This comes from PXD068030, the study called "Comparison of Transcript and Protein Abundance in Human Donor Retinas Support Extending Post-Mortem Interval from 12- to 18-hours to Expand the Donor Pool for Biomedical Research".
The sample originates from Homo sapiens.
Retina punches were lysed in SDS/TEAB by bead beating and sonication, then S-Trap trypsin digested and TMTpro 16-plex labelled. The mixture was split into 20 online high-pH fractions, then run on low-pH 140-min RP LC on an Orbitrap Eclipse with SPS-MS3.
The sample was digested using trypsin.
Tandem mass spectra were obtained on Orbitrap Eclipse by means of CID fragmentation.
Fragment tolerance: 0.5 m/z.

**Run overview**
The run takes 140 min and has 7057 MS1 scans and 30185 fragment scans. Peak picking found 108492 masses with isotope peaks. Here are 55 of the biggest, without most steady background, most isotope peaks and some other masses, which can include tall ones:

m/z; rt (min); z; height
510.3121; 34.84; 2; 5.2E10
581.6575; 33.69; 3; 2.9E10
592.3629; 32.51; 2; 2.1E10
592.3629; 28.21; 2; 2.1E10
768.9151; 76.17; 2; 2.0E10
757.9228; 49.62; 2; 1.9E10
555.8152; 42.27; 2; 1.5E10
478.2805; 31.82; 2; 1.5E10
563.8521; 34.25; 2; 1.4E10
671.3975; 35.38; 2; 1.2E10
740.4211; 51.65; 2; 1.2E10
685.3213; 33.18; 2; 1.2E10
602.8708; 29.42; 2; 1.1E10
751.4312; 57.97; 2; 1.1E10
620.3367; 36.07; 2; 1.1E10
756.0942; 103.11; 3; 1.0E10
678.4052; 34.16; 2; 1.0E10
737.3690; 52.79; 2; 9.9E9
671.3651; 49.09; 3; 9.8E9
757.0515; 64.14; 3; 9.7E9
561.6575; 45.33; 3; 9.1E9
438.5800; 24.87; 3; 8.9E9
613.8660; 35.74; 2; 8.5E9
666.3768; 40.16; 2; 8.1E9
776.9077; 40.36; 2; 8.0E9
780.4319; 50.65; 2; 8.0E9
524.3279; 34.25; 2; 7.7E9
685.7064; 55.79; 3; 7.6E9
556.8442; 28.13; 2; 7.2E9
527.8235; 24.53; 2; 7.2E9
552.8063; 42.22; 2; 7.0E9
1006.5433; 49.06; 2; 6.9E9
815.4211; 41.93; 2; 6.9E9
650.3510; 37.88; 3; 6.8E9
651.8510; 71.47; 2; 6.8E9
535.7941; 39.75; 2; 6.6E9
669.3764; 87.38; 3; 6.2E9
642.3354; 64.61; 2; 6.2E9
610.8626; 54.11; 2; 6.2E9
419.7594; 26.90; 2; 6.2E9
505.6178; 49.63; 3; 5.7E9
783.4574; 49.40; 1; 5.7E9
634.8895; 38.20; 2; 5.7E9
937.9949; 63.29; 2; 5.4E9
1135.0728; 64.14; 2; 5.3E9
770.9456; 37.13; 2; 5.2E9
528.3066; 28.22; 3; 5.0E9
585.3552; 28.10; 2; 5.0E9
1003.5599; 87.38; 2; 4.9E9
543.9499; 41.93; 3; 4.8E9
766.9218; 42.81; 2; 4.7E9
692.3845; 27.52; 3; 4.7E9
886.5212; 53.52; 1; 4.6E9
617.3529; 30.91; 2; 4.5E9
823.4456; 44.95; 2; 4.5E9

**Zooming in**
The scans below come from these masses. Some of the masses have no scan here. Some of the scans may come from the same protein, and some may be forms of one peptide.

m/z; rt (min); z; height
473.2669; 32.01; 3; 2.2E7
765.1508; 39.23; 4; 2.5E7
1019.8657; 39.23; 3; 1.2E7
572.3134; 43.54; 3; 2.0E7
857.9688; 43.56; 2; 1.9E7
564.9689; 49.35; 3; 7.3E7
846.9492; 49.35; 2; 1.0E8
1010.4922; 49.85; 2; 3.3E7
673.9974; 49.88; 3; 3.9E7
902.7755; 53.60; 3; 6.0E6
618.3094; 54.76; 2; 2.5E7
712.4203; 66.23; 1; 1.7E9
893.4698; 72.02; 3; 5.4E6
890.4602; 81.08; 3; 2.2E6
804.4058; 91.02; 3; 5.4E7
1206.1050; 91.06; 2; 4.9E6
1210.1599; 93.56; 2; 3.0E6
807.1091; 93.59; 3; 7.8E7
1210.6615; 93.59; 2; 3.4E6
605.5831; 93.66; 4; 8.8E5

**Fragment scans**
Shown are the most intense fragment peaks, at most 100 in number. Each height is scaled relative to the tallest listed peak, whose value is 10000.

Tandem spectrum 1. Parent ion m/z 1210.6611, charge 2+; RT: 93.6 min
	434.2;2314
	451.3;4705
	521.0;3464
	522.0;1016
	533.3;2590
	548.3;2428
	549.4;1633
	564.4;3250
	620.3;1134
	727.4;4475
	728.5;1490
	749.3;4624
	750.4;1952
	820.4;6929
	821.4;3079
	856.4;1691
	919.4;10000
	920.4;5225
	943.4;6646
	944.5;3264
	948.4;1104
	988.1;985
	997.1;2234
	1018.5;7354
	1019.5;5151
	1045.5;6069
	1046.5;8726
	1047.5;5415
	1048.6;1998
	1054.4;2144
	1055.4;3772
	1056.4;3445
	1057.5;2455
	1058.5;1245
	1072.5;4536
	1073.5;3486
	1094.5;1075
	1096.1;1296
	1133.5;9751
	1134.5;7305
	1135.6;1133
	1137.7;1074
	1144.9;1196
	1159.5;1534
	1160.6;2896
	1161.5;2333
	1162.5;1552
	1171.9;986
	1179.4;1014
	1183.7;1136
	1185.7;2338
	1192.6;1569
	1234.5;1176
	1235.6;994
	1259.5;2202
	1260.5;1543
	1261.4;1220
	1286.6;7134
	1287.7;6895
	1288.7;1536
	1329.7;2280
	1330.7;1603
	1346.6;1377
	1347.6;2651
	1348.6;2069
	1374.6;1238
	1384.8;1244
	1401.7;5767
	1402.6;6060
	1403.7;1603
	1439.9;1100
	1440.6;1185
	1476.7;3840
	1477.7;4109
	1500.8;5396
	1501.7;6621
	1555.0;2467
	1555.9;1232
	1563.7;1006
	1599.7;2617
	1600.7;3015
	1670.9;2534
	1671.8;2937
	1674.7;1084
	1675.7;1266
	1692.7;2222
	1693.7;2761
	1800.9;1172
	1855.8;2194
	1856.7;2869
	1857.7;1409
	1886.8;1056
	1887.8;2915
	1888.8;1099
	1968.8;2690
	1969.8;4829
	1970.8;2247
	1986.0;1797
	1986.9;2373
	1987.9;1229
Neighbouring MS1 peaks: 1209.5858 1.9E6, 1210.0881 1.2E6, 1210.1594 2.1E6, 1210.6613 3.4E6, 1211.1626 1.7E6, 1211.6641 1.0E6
Marked peaks: y1 +K[+304.2071] = 451.3 | y2 +L = 564.4 | y3 +Y = 727.4 | y4 +E = 856.4 | y5 +S = 943.4 | y6 +E = 1072.5 | y7 +L = 1185.7 | y8 +T = 1286.6 | y9 +D = 1401.7 | y10 +V = 1500.8 | y11 +V = 1599.7 | y12 +A = 1670.9 | y15 +VSE = 1986.0 | b2 +[+304.2071]-EV = 533.3 | b3 +S = 620.3 | b4 +E = 749.3 | b5 +A = 820.4 | b6 +V = 919.4 | b7 +V = 1018.5 | b8 +D = 1133.5 | b9 +T = 1234.5 | b10 +L = 1347.6 | b11 +E = 1476.7 | b12 +S = 1563.7 | b13 +E = 1692.7 | b14 +Y = 1855.8 | b15 +L = 1968.8 | b10-H2O = 1329.7 | b1 or y1-NH3 = 434.2 | y3 iso1 = 728.5 | b4 iso1 = 750.4 | b5 iso1 = 821.4 | b6 iso1 = 920.4 | y5 iso1 = 944.5 | b7 iso1 = 1019.5 | y6 iso1 = 1073.5 | b8 iso1 = 1134.5 | b9 iso1 = 1235.6 | y8 iso1 = 1287.7 | b10-H2O iso1 = 1330.7 | b10 iso1 = 1348.6 | y9 iso1 = 1402.6 | b11 iso1 = 1477.7 | y11 iso1 = 1600.7 | y12 iso1 = 1671.8 | b13 iso1 = 1693.7 | b14 iso1 = 1856.7 | y15 iso1 = 1986.9
Sequence: [+304.2071]-EVSEAVVDTLESEYLK[+304.2071] selected as M+1 99%
From: Basement membrane-specific heparan sulfate proteoglycan core protein (HSPG2, P98160)

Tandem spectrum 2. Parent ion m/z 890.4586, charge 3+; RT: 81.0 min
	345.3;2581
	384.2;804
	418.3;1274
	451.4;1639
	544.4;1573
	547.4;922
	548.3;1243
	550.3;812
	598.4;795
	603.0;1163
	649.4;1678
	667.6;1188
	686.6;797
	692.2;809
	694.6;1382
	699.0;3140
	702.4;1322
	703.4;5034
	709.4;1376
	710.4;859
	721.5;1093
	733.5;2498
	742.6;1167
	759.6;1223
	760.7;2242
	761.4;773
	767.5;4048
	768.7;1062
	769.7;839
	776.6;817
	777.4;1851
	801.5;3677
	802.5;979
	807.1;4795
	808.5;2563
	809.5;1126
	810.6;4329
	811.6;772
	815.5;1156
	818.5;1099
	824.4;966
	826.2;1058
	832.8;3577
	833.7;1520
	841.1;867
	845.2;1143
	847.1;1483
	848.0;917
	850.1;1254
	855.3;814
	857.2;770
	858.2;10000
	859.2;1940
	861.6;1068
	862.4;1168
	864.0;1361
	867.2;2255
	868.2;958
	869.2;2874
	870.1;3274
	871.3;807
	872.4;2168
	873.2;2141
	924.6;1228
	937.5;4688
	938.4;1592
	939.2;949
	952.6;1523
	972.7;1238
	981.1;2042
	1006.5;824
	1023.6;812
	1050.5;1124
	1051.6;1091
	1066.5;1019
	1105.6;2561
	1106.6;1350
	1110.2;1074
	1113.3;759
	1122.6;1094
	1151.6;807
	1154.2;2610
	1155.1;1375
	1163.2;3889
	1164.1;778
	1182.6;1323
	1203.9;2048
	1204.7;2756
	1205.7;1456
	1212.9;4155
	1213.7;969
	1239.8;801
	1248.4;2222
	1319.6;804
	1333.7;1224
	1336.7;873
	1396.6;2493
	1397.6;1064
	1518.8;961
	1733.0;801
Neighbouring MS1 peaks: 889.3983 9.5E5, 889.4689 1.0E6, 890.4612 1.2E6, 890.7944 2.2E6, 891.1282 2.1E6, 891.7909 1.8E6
Marked peaks: y3 +VAR = 345.3 | y6 +NC[+47.9847]V = 709.4 | y8 +DL = 937.5 | y9 +L = 1050.5 | y10 +T = 1151.6 | y12 +GQ = 1336.7 | y13++ +E = 733.5 | y15++ +VV = 832.8 | b1 +[+304.2071]-I = 418.3 | b2 +E = 547.4 | b4 +SS = 721.5 | b5 +S = 808.5 | b7 +PT = 1006.5 | b8 +V = 1105.6 | b9 +V = 1204.7 | b10 +E = 1333.7 | b12 +GQ = 1518.8 | b13++ +T = 810.6 | b14 +L = 1733.0 | b14++ = 867.2 | b15++ +D = 924.6 | b16++ +L = 981.1 | b19++ +NC[+47.9847]V = 1163.2 | b20++ +V = 1212.9 | b21++ +A = 1248.4 | b4-H2O = 703.4 | b13-H2O++ = 801.5 | b14-H2O++ = 858.2 | b19-H2O++ = 1154.2 | b5 iso1 = 809.5 | y8 iso1 = 938.4 | b8 iso1 = 1106.6 | b9 iso1 = 1205.7
Sequence: [+304.2071]-IESSSPTVVEGQTLDLNC[+47.9847]VVAR 85%; else something unlisted 15%
From: Basement membrane-specific heparan sulfate proteoglycan core protein (HSPG2, P98160)

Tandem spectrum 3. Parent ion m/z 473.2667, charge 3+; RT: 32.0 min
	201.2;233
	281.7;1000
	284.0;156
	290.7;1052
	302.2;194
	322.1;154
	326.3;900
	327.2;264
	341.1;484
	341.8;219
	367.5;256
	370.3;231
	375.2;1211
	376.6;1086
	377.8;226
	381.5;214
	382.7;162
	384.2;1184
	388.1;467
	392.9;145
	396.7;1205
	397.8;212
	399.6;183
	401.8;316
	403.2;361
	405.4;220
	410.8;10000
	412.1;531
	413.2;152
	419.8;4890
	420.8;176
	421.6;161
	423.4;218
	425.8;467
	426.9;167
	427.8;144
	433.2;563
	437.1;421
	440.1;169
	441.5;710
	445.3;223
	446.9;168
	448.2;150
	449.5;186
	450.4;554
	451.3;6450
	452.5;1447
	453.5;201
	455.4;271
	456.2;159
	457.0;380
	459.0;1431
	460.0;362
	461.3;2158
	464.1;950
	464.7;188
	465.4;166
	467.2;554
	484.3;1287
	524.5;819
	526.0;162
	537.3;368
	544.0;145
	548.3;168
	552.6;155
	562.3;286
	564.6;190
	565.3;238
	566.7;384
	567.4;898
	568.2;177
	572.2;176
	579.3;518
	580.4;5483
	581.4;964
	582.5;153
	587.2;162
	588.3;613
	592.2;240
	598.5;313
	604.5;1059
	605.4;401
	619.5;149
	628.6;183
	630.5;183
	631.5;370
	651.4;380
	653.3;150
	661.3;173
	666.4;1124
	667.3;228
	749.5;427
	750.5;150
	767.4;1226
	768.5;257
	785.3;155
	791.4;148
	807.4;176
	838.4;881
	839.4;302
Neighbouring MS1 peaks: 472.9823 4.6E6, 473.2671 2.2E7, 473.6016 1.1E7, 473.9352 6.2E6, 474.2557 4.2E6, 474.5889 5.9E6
Marked peaks: y1 +K[+304.2071] = 451.3 | y2 +E = 580.4 | y2++ = 290.7 | b5 = 838.4 | b5++ or y5++ = 419.8 | y1 iso1 = 452.5 | b5 iso1 = 839.4
Sequence: [+304.2071]-M[+15.9949]ESLGEK[+304.2071] 55%; else [+304.2071]-TMETAEK[+304.2071] 20%; else something unlisted 25%
More than one peptide fits the precursor and some of the fragments.

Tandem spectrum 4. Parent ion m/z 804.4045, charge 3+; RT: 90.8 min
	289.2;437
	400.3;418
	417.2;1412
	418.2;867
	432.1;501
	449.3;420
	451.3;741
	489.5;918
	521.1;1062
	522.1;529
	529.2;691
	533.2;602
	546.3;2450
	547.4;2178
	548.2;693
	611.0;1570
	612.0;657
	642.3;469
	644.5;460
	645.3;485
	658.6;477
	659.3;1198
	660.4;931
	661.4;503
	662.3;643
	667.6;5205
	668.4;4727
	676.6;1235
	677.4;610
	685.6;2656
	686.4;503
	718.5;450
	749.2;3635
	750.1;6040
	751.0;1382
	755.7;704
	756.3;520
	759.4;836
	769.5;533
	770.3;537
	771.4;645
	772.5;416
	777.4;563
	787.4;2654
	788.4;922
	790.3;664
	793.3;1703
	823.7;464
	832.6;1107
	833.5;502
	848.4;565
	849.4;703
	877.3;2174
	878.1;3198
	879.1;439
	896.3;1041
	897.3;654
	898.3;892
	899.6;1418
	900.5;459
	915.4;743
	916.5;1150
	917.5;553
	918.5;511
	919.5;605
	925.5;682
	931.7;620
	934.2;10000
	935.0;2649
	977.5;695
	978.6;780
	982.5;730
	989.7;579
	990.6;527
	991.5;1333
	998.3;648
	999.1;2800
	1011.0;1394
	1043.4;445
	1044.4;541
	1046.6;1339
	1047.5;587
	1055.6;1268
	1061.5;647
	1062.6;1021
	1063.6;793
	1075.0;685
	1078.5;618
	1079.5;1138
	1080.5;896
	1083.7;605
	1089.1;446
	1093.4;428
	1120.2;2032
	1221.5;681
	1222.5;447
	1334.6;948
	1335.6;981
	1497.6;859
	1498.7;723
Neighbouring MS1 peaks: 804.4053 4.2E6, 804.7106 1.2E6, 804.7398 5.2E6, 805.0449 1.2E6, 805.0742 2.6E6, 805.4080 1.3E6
Marked peaks: y2 +NR = 289.2 | y3 +Q = 417.2 | y4 +E = 546.3 | y5 +L = 659.3 | y6 +Q = 787.4 | y7 +Q = 915.4 | y8 +Y = 1078.5 | y14++ = 896.3 | y16++ +ID = 1011.0 | b5 = 848.4 | b6 +E = 977.5 | b6++ = 489.5 | b8++ +DQ = 611.0 | b9++ +L = 667.6 | b10++ +Y = 749.2 | b12++ +QQ = 877.3 | y4-NH3 = 529.2 | y5-NH3 = 642.3 | y6-H2O = 769.5 | y7-NH3 = 898.3 | y6 iso1 = 788.4
Sequence: [+304.2071]-SIDDLEDQLYQQLEQNR 90%
From: Isoform 5 of Tropomyosin alpha-1 chain (TPM1, P09493-5)

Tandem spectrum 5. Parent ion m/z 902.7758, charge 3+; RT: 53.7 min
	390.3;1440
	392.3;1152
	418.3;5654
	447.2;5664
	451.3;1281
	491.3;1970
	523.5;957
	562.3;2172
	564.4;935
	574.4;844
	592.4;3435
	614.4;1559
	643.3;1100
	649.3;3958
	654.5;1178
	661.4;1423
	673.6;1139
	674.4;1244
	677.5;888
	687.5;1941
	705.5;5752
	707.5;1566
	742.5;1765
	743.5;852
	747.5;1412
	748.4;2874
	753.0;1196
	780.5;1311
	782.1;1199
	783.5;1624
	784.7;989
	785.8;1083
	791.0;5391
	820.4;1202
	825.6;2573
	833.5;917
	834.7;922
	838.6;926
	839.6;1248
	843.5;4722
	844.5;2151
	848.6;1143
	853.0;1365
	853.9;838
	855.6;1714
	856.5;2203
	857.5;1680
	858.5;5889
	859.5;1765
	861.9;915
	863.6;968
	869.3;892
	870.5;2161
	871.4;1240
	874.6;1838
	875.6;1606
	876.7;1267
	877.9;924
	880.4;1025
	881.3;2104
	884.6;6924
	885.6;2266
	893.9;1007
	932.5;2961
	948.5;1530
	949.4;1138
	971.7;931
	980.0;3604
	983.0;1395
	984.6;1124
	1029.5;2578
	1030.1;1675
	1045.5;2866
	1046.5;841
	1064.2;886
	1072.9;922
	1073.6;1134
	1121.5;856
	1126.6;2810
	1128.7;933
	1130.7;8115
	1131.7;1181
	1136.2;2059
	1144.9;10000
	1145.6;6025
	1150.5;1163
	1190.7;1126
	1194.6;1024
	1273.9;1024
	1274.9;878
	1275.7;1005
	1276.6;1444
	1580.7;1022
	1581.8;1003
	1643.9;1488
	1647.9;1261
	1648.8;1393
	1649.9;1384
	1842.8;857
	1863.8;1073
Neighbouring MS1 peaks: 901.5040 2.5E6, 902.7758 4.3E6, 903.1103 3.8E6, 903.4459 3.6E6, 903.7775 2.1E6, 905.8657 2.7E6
Marked peaks: y4 = 390.3 | y5 +G = 447.2 | y6 +N[+0.9840] = 562.3 | y7 +S = 649.3 | y8 +V = 748.4 | y10 +C[+57.0215]H = 1045.5 | y10++ = 523.5 | y12++ +YV = 654.5 | y14++ +GE = 747.5 | y15 +S = 1580.7 | y15++ = 791.0 | y16++ +D = 848.6 | y18 +PA = 1863.8 | y18++ = 932.5 | y19++ +T = 983.0 | y22++ +PQV = 1144.9 | b1 +[+304.2071]-I = 418.3 | b4 +PQV = 742.5 | b5 +T = 843.5 | b8 +PAD = 1126.6 | b15++ = 980.0 | b16++ +V = 1029.5 | b18++ +SN[+0.9840] = 1130.7 | b20++ +GA = 1194.6 | b13-H2O = 1643.9 | b17-H2O++ = 1064.2 | b4 iso1 = 743.5 | b5 iso1 = 844.5 | y10 iso1 = 1046.5 | y15 iso1 = 1581.8
Sequence: [+304.2071]-IPQVTPADSGEYVC[+57.0215]HVSN[+0.9840]GAGSR 99%
From: Basement membrane-specific heparan sulfate proteoglycan core protein (HSPG2, P98160)

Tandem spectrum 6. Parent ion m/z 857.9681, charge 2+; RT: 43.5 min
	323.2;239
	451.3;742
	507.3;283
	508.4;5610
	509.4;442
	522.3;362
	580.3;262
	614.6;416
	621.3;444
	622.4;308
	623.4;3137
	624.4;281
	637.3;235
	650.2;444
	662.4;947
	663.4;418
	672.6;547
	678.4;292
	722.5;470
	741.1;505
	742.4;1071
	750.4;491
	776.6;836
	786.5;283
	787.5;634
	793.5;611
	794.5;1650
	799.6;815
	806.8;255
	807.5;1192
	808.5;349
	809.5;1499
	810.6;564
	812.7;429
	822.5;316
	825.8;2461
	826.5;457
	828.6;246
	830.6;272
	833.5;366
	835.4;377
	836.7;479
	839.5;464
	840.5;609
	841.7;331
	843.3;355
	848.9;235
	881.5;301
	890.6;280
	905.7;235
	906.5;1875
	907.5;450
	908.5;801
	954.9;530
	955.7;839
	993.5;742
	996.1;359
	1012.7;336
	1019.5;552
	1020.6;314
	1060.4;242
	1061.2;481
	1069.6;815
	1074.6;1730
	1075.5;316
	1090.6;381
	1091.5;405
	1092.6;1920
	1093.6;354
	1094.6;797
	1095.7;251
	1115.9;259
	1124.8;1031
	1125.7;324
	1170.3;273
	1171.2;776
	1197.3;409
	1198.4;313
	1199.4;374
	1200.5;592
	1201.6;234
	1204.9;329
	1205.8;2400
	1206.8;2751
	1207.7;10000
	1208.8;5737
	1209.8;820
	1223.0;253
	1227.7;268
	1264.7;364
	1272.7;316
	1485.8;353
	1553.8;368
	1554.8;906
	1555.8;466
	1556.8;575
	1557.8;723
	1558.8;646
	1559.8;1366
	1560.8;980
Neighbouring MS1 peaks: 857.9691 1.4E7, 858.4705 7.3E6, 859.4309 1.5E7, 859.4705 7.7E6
Marked peaks: y1 +K[+304.2071] = 451.3 | y2 +G = 508.4 | y3 +N[+0.9840] = 623.4 | y4 +V = 722.5 | y5 +S = 809.5 | y6 +V = 908.5 | y8 +GE = 1094.6 | b2 +[+304.2071]-GC[+57.0215] = 522.3 | b3 +V = 621.3 | b4 +G = 678.4 | b5 +E = 807.5 | b6 +V = 906.5 | b7 +S = 993.5 | b8 +V = 1092.6 | b9 +N[+0.9840] = 1207.7 | b10 +G = 1264.7 | y6-H2O = 890.6 | y7-H2O = 1019.5 | b8-H2O = 1074.6 | y2 iso1 = 509.4 | y3 iso1 = 624.4 | b5 iso1 = 808.5 | y5 iso1 = 810.6 | b6 iso1 = 907.5 | b8-H2O iso1 = 1075.5 | b8 iso1 = 1093.6 | y8 iso1 = 1095.7 | b9 iso1 = 1208.8
Sequence: [+304.2071]-GC[+57.0215]VGEVSVN[+0.9840]GK[+304.2071] 99%
From: Basement membrane-specific heparan sulfate proteoglycan core protein (HSPG2, P98160)

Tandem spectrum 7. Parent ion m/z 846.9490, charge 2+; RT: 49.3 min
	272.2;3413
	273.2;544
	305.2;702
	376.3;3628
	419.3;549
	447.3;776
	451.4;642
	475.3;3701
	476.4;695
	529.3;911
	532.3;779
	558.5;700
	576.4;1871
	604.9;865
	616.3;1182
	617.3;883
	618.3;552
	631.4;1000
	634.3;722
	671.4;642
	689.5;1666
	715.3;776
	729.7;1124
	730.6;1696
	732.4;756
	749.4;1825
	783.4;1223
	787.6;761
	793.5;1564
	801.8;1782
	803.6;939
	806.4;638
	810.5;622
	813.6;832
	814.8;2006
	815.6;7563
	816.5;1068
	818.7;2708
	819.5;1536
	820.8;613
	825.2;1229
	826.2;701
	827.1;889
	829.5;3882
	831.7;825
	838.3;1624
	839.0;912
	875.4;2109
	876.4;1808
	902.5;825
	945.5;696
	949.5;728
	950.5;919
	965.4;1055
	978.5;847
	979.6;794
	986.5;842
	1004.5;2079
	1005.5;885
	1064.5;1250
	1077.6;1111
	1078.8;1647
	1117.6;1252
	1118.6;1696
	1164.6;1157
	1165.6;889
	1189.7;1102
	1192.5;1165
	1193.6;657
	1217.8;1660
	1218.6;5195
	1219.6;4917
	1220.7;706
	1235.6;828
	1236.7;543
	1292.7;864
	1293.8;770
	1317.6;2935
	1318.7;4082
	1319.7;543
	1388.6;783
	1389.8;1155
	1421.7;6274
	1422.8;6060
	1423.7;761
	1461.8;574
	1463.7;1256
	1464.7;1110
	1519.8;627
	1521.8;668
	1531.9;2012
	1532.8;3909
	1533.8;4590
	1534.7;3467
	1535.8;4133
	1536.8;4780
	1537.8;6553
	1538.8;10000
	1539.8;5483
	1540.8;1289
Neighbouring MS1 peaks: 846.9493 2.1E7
Marked peaks: y2 +PR = 272.2 | y5 +AGE = 529.3 | y6 +S = 616.3 | y7 +V = 715.3 | y8 +C[+57.0215] = 875.4 | y9 +E = 1004.5 | y10 +L = 1117.6 | y11 +T = 1218.6 | y12 +V = 1317.6 | b1 +[+304.2071]-A = 376.3 | b2 +V = 475.3 | b3 +T = 576.4 | b4 +L = 689.5 | b5 +E = 818.7 | b6 +C[+57.0215] = 978.5 | b7 +V = 1077.6 | b8 +S = 1164.6 | b9 +A = 1235.6 | b10 +G = 1292.7 | b11 +E = 1421.7 | b3-H2O = 558.5 | b4-H2O = 671.4 | a2 = 447.3 | prec-H2O++ = 838.3 | b2 iso1 = 476.4 | b5 iso1 = 819.5 | y9 iso1 = 1005.5 | b8 iso1 = 1165.6 | y11 iso1 = 1219.6 | b9 iso1 = 1236.7 | b10 iso1 = 1293.8 | b11 iso1 = 1422.8
Sequence: [+304.2071]-AVTLEC[+57.0215]VSAGEPR 99%
From: Basement membrane-specific heparan sulfate proteoglycan core protein (HSPG2, P98160)

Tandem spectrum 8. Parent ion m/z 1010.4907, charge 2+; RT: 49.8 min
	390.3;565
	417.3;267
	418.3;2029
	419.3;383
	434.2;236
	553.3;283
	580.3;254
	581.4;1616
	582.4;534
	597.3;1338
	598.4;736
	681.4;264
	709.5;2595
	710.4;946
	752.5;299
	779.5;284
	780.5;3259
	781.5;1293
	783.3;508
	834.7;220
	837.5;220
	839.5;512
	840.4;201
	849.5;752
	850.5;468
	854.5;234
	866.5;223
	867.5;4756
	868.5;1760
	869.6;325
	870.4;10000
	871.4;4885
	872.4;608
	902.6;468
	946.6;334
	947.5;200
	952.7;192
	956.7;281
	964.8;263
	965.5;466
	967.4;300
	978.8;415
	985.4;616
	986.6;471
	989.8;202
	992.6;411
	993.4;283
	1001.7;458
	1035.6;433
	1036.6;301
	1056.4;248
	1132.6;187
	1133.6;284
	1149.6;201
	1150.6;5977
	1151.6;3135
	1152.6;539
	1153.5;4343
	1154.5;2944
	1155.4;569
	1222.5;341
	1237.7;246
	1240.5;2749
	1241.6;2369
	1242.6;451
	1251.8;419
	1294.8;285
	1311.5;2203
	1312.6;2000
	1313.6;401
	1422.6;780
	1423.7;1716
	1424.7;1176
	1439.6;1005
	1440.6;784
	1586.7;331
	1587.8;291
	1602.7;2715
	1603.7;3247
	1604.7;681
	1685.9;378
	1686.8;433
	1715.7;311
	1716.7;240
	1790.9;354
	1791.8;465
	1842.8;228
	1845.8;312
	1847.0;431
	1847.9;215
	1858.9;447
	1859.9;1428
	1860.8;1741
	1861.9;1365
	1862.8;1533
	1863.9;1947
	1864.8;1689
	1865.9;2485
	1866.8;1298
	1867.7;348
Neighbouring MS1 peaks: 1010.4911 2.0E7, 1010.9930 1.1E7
Marked peaks: y3 +VC[+57.0215]R = 434.2 | y4 +Y = 597.3 | y6 +GE = 783.3 | y7 +S = 870.4 | y8 +D = 985.4 | y9 +A = 1056.4 | y10 +P = 1153.5 | y11 +S = 1240.5 | y12 +A = 1311.5 | y13 +Q = 1439.6 | y14 +Y = 1602.7 | b1 +[+304.2071]-L = 418.3 | b2 +Y = 581.4 | b3 +Q = 709.5 | b4 +A = 780.5 | b5 +S = 867.5 | b7 +PA = 1035.6 | b8 +D = 1150.6 | b9 +S = 1237.7 | b10 +G = 1294.8 | b11 +E = 1423.7 | b12 +Y = 1586.7 | b13 +V = 1685.9 | b14 +C[+57.0215] = 1845.8 | y4-NH3 = 580.3 | y8-H2O = 967.4 | y11-H2O = 1222.5 | y13-NH3 = 1422.6 | b5-H2O = 849.5 | b6-H2O = 946.6 | b6-NH3 = 947.5 | b8-H2O = 1132.6 | b8-NH3 = 1133.6 | a1 = 390.3 | a2 = 553.3 | a3 = 681.4 | a4 = 752.5 | a5 = 839.5 | prec-H2O++ = 1001.7 | b1 iso1 = 419.3 | b2 iso1 = 582.4 | b3 iso1 = 710.4 | b4 iso1 = 781.5 | b5 iso1 = 868.5 | y7 iso1 = 871.4 | b7 iso1 = 1036.6 | b8 iso1 = 1151.6 | y10 iso1 = 1154.5 | y11 iso1 = 1241.6 | y12 iso1 = 1312.6 | b11 iso1 = 1424.7 | y13 iso1 = 1440.6 | b12 iso1 = 1587.8 | y14 iso1 = 1603.7 | b13 iso1 = 1686.8 | b14 iso1 = 1847.0
Sequence: [+304.2071]-LYQASPADSGEYVC[+57.0215]R 99%
From: Basement membrane-specific heparan sulfate proteoglycan core protein (HSPG2, P98160)

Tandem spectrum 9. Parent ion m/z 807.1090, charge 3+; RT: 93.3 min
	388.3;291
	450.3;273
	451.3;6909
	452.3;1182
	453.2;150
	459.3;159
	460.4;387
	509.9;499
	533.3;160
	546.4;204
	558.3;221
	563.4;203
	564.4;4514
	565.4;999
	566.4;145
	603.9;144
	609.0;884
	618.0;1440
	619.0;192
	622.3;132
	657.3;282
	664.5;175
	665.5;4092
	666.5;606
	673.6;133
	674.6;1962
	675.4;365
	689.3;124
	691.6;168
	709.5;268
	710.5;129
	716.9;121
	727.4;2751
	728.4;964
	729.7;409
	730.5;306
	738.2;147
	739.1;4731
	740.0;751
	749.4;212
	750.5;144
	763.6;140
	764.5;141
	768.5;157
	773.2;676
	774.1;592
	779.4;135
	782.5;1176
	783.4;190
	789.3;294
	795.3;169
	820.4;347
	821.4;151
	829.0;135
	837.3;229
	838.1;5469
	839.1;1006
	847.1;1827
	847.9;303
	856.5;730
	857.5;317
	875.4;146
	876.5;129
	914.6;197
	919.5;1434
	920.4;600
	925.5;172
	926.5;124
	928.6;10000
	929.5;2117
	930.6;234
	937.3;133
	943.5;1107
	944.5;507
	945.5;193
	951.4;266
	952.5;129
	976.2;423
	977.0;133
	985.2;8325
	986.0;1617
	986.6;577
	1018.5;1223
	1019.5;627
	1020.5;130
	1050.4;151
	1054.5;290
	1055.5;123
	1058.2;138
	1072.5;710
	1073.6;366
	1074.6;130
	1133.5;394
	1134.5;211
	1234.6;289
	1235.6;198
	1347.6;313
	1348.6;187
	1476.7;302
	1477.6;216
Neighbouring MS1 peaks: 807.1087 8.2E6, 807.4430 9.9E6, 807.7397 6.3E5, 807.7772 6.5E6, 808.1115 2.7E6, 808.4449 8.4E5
Marked peaks: y1 +K[+304.2071] = 451.3 | y2 +L = 564.4 | y3 +Y = 727.4 | y4 +E = 856.5 | y5 +S = 943.5 | y6 +E = 1072.5 | b4 = 749.4 | b5 +A = 820.4 | b6 +V = 919.5 | b7 +V = 1018.5 | b8 +D = 1133.5 | b9 +T = 1234.6 | b9++ = 618.0 | b10 +L = 1347.6 | b10++ = 674.6 | b11 +E = 1476.7 | b11++ = 739.1 | b12++ +S = 782.5 | b13++ +E = 847.1 | b14++ +Y = 928.6 | b15++ +L = 985.2 | y2-H2O = 546.4 | y3-H2O = 709.5 | y6-H2O = 1054.5 | b8-H2O++ = 558.3 | b9-H2O++ = 609.0 | b10-H2O++ = 665.5 | b13-H2O++ = 838.1 | b15-H2O++ = 976.2 | y1 iso1 = 452.3 | y2 iso1 = 565.4 | y3-H2O iso1 = 710.5 | y3 iso1 = 728.4 | b5 iso1 = 821.4 | y4 iso1 = 857.5 | b6 iso1 = 920.4 | y5 iso1 = 944.5 | b7 iso1 = 1019.5 | y6-H2O iso1 = 1055.5 | y6 iso1 = 1073.6 | b8 iso1 = 1134.5 | b9 iso1 = 1235.6 | b10 iso1 = 1348.6 | b11 iso1 = 1477.6
Sequence: [+304.2071]-EVSEAVVDTLESEYLK[+304.2071] 99%
From: Basement membrane-specific heparan sulfate proteoglycan core protein (HSPG2, P98160)

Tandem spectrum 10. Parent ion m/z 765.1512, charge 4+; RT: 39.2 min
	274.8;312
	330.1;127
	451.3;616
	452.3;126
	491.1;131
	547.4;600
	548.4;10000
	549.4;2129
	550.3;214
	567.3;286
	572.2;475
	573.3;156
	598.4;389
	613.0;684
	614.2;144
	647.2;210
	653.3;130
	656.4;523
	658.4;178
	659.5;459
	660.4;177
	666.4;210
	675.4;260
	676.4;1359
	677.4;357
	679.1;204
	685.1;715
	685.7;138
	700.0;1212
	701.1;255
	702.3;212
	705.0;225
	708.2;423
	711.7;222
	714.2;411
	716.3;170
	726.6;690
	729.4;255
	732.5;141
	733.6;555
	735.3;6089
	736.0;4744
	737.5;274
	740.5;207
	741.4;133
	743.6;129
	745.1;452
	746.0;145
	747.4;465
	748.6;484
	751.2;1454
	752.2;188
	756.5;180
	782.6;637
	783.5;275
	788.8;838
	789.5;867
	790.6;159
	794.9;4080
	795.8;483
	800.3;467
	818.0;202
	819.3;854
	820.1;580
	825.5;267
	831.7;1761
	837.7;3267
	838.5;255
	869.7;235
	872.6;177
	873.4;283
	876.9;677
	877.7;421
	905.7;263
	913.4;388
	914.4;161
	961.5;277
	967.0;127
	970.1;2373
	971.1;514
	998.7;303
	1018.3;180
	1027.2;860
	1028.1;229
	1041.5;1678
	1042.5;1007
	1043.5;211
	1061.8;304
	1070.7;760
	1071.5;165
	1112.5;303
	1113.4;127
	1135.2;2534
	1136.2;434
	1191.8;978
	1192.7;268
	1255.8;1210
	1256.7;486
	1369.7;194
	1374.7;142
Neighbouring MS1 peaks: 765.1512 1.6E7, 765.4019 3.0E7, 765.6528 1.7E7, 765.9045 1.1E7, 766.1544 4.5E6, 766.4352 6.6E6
Marked peaks: y1 +K[+304.2071] = 451.3 | y2 +P = 548.4 | y3 +Q = 676.4 | y4 +L = 789.5 | y13++ = 794.9 | b1 +[+304.2071]-K[+304.2071] = 737.5 | b7++ = 700.0 | b8++ +A = 735.3 | b10++ +PA = 819.3 | b12++ +DG = 905.7 | b13++ +E = 970.1 | b14++ +G = 998.7 | b15++ +G = 1027.2 | b16++ +S = 1070.7 | b17++ +E = 1135.2 | b18++ +L = 1191.8 | b19++ +Q = 1255.8 | y1 iso1 = 452.3 | y2 iso1 = 549.4 | y3 iso1 = 677.4 | y4 iso1 = 790.6
Sequence: [+304.2071]-K[+304.2071]DENESSAPADGEGGSELQPK[+304.2071] 99%
From: Telomeric repeat-binding factor 2 (TERF2, Q15554)

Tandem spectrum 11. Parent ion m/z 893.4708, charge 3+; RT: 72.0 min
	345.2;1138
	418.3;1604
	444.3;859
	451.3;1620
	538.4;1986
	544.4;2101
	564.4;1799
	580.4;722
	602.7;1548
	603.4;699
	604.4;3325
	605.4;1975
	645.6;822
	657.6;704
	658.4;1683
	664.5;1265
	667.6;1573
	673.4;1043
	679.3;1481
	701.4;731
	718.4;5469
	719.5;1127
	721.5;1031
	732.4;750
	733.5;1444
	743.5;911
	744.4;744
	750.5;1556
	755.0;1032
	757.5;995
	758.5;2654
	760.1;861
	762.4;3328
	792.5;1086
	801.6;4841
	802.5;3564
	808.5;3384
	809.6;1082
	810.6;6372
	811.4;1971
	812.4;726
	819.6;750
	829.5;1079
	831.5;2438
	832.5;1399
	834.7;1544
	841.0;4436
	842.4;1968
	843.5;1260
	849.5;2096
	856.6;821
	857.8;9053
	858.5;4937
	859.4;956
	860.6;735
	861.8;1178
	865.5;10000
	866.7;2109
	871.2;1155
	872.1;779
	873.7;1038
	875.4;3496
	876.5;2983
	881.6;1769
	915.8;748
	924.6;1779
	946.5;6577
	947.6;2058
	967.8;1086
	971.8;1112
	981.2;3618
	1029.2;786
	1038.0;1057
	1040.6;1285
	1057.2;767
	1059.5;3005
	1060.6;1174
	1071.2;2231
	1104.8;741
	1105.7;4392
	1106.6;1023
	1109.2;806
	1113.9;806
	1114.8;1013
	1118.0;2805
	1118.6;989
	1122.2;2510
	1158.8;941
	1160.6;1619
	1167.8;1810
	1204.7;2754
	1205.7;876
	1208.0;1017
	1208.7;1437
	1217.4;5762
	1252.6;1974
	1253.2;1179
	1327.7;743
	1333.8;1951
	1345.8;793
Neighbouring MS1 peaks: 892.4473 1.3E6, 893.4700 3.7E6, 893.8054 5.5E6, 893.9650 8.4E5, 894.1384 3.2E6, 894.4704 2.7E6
Compared with scan 2, the neutral mass is about 9.04 Da heavier. The peaks in common include scan 2's b5, b8, b9, b10, b13++, b15++, b16++ and y3. Moved by the same mass, divided by the ion's charge: that scan's b19++ to 1167.8, b20++ to 1217.4, y6 to 718.4, y8 to 946.5, y9 to 1059.5.
Marked peaks: y3 +VAR = 345.2 | y4 +V = 444.3 | y5 +C[+57.0215] = 604.4 | y6 +N = 718.4 | y7 +L = 831.5 | y8 +D = 946.5 | y9 +L = 1059.5 | y10 +T = 1160.6 | y12 +GQ = 1345.8 | y12++ = 673.4 | b1 +[+304.2071]-I = 418.3 | b4 +ESS = 721.5 | b5 +S = 808.5 | b8 +PTV = 1105.7 | b9 +V = 1204.7 | b10 +E = 1333.8 | b12++ +GQ = 760.1 | b13++ +T = 810.6 | b15++ +LD = 924.6 | b16++ +L = 981.2 | b18++ +NC[+57.0215] = 1118.0 | b19++ +V = 1167.8 | b20++ +V = 1217.4 | y6-NH3 = 701.4 | y12-H2O = 1327.7 | b13-H2O++ = 801.6 | b17-H2O++ = 1029.2 | y6 iso1 = 719.5 | b5 iso1 = 809.6 | y7 iso1 = 832.5 | y8 iso1 = 947.6 | y9 iso1 = 1060.6 | b8 iso1 = 1106.6 | b9 iso1 = 1205.7
Sequence: [+304.2071]-IESSSPTVVEGQTLDLNC[+57.0215]VVAR 99%
From: Basement membrane-specific heparan sulfate proteoglycan core protein (HSPG2, P98160)

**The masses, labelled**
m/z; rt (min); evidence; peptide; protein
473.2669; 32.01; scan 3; [+304.2071]-M[+15.9949]ESLGEK[+304.2071] (uncertain); -
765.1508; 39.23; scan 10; [+304.2071]-K[+304.2071]DENESSAPADGEGGSELQPK[+304.2071]; TERF2
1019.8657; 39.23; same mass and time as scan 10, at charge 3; [+304.2071]-K[+304.2071]DENESSAPADGEGGSELQPK[+304.2071]; TERF2
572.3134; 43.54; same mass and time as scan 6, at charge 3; [+304.2071]-GC[+57.0215]VGEVSVN[+0.9840]GK[+304.2071]; HSPG2
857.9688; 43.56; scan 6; [+304.2071]-GC[+57.0215]VGEVSVN[+0.9840]GK[+304.2071]; HSPG2
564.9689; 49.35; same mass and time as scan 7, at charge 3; [+304.2071]-AVTLEC[+57.0215]VSAGEPR; HSPG2
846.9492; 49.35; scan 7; [+304.2071]-AVTLEC[+57.0215]VSAGEPR; HSPG2
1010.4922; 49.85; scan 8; [+304.2071]-LYQASPADSGEYVC[+57.0215]R; HSPG2
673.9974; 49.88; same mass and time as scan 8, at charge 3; [+304.2071]-LYQASPADSGEYVC[+57.0215]R; HSPG2
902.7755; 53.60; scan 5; [+304.2071]-IPQVTPADSGEYVC[+57.0215]HVSN[+0.9840]GAGSR; HSPG2
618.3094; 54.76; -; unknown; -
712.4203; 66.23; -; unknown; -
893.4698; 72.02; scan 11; [+304.2071]-IESSSPTVVEGQTLDLNC[+57.0215]VVAR; HSPG2
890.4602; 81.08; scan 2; [+304.2071]-IESSSPTVVEGQTLDLNC[+47.9847]VVAR; HSPG2
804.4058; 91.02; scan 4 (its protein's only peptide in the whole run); [+304.2071]-SIDDLEDQLYQQLEQNR; TPM1 (rests on one peptide)
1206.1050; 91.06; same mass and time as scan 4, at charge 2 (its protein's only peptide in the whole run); [+304.2071]-SIDDLEDQLYQQLEQNR; TPM1 (rests on one peptide)
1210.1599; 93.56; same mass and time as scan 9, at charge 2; [+304.2071]-EVSEAVVDTLESEYLK[+304.2071]; HSPG2
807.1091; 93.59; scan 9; [+304.2071]-EVSEAVVDTLESEYLK[+304.2071]; HSPG2
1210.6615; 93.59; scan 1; [+304.2071]-EVSEAVVDTLESEYLK[+304.2071] selected as M+1; HSPG2
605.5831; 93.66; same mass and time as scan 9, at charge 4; [+304.2071]-EVSEAVVDTLESEYLK[+304.2071]; HSPG2

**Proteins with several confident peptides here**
- Scans 1, 2, 5, 6, 7, 8, 9 and 11: 6 peptides of Basement membrane-specific heparan sulfate proteoglycan core protein (HSPG2, P98160). These scans cover residues 110-125, 2394-2408, 2587-2609, 2634-2655, 3129-3141 and 4075-4085 of its 4391 residues.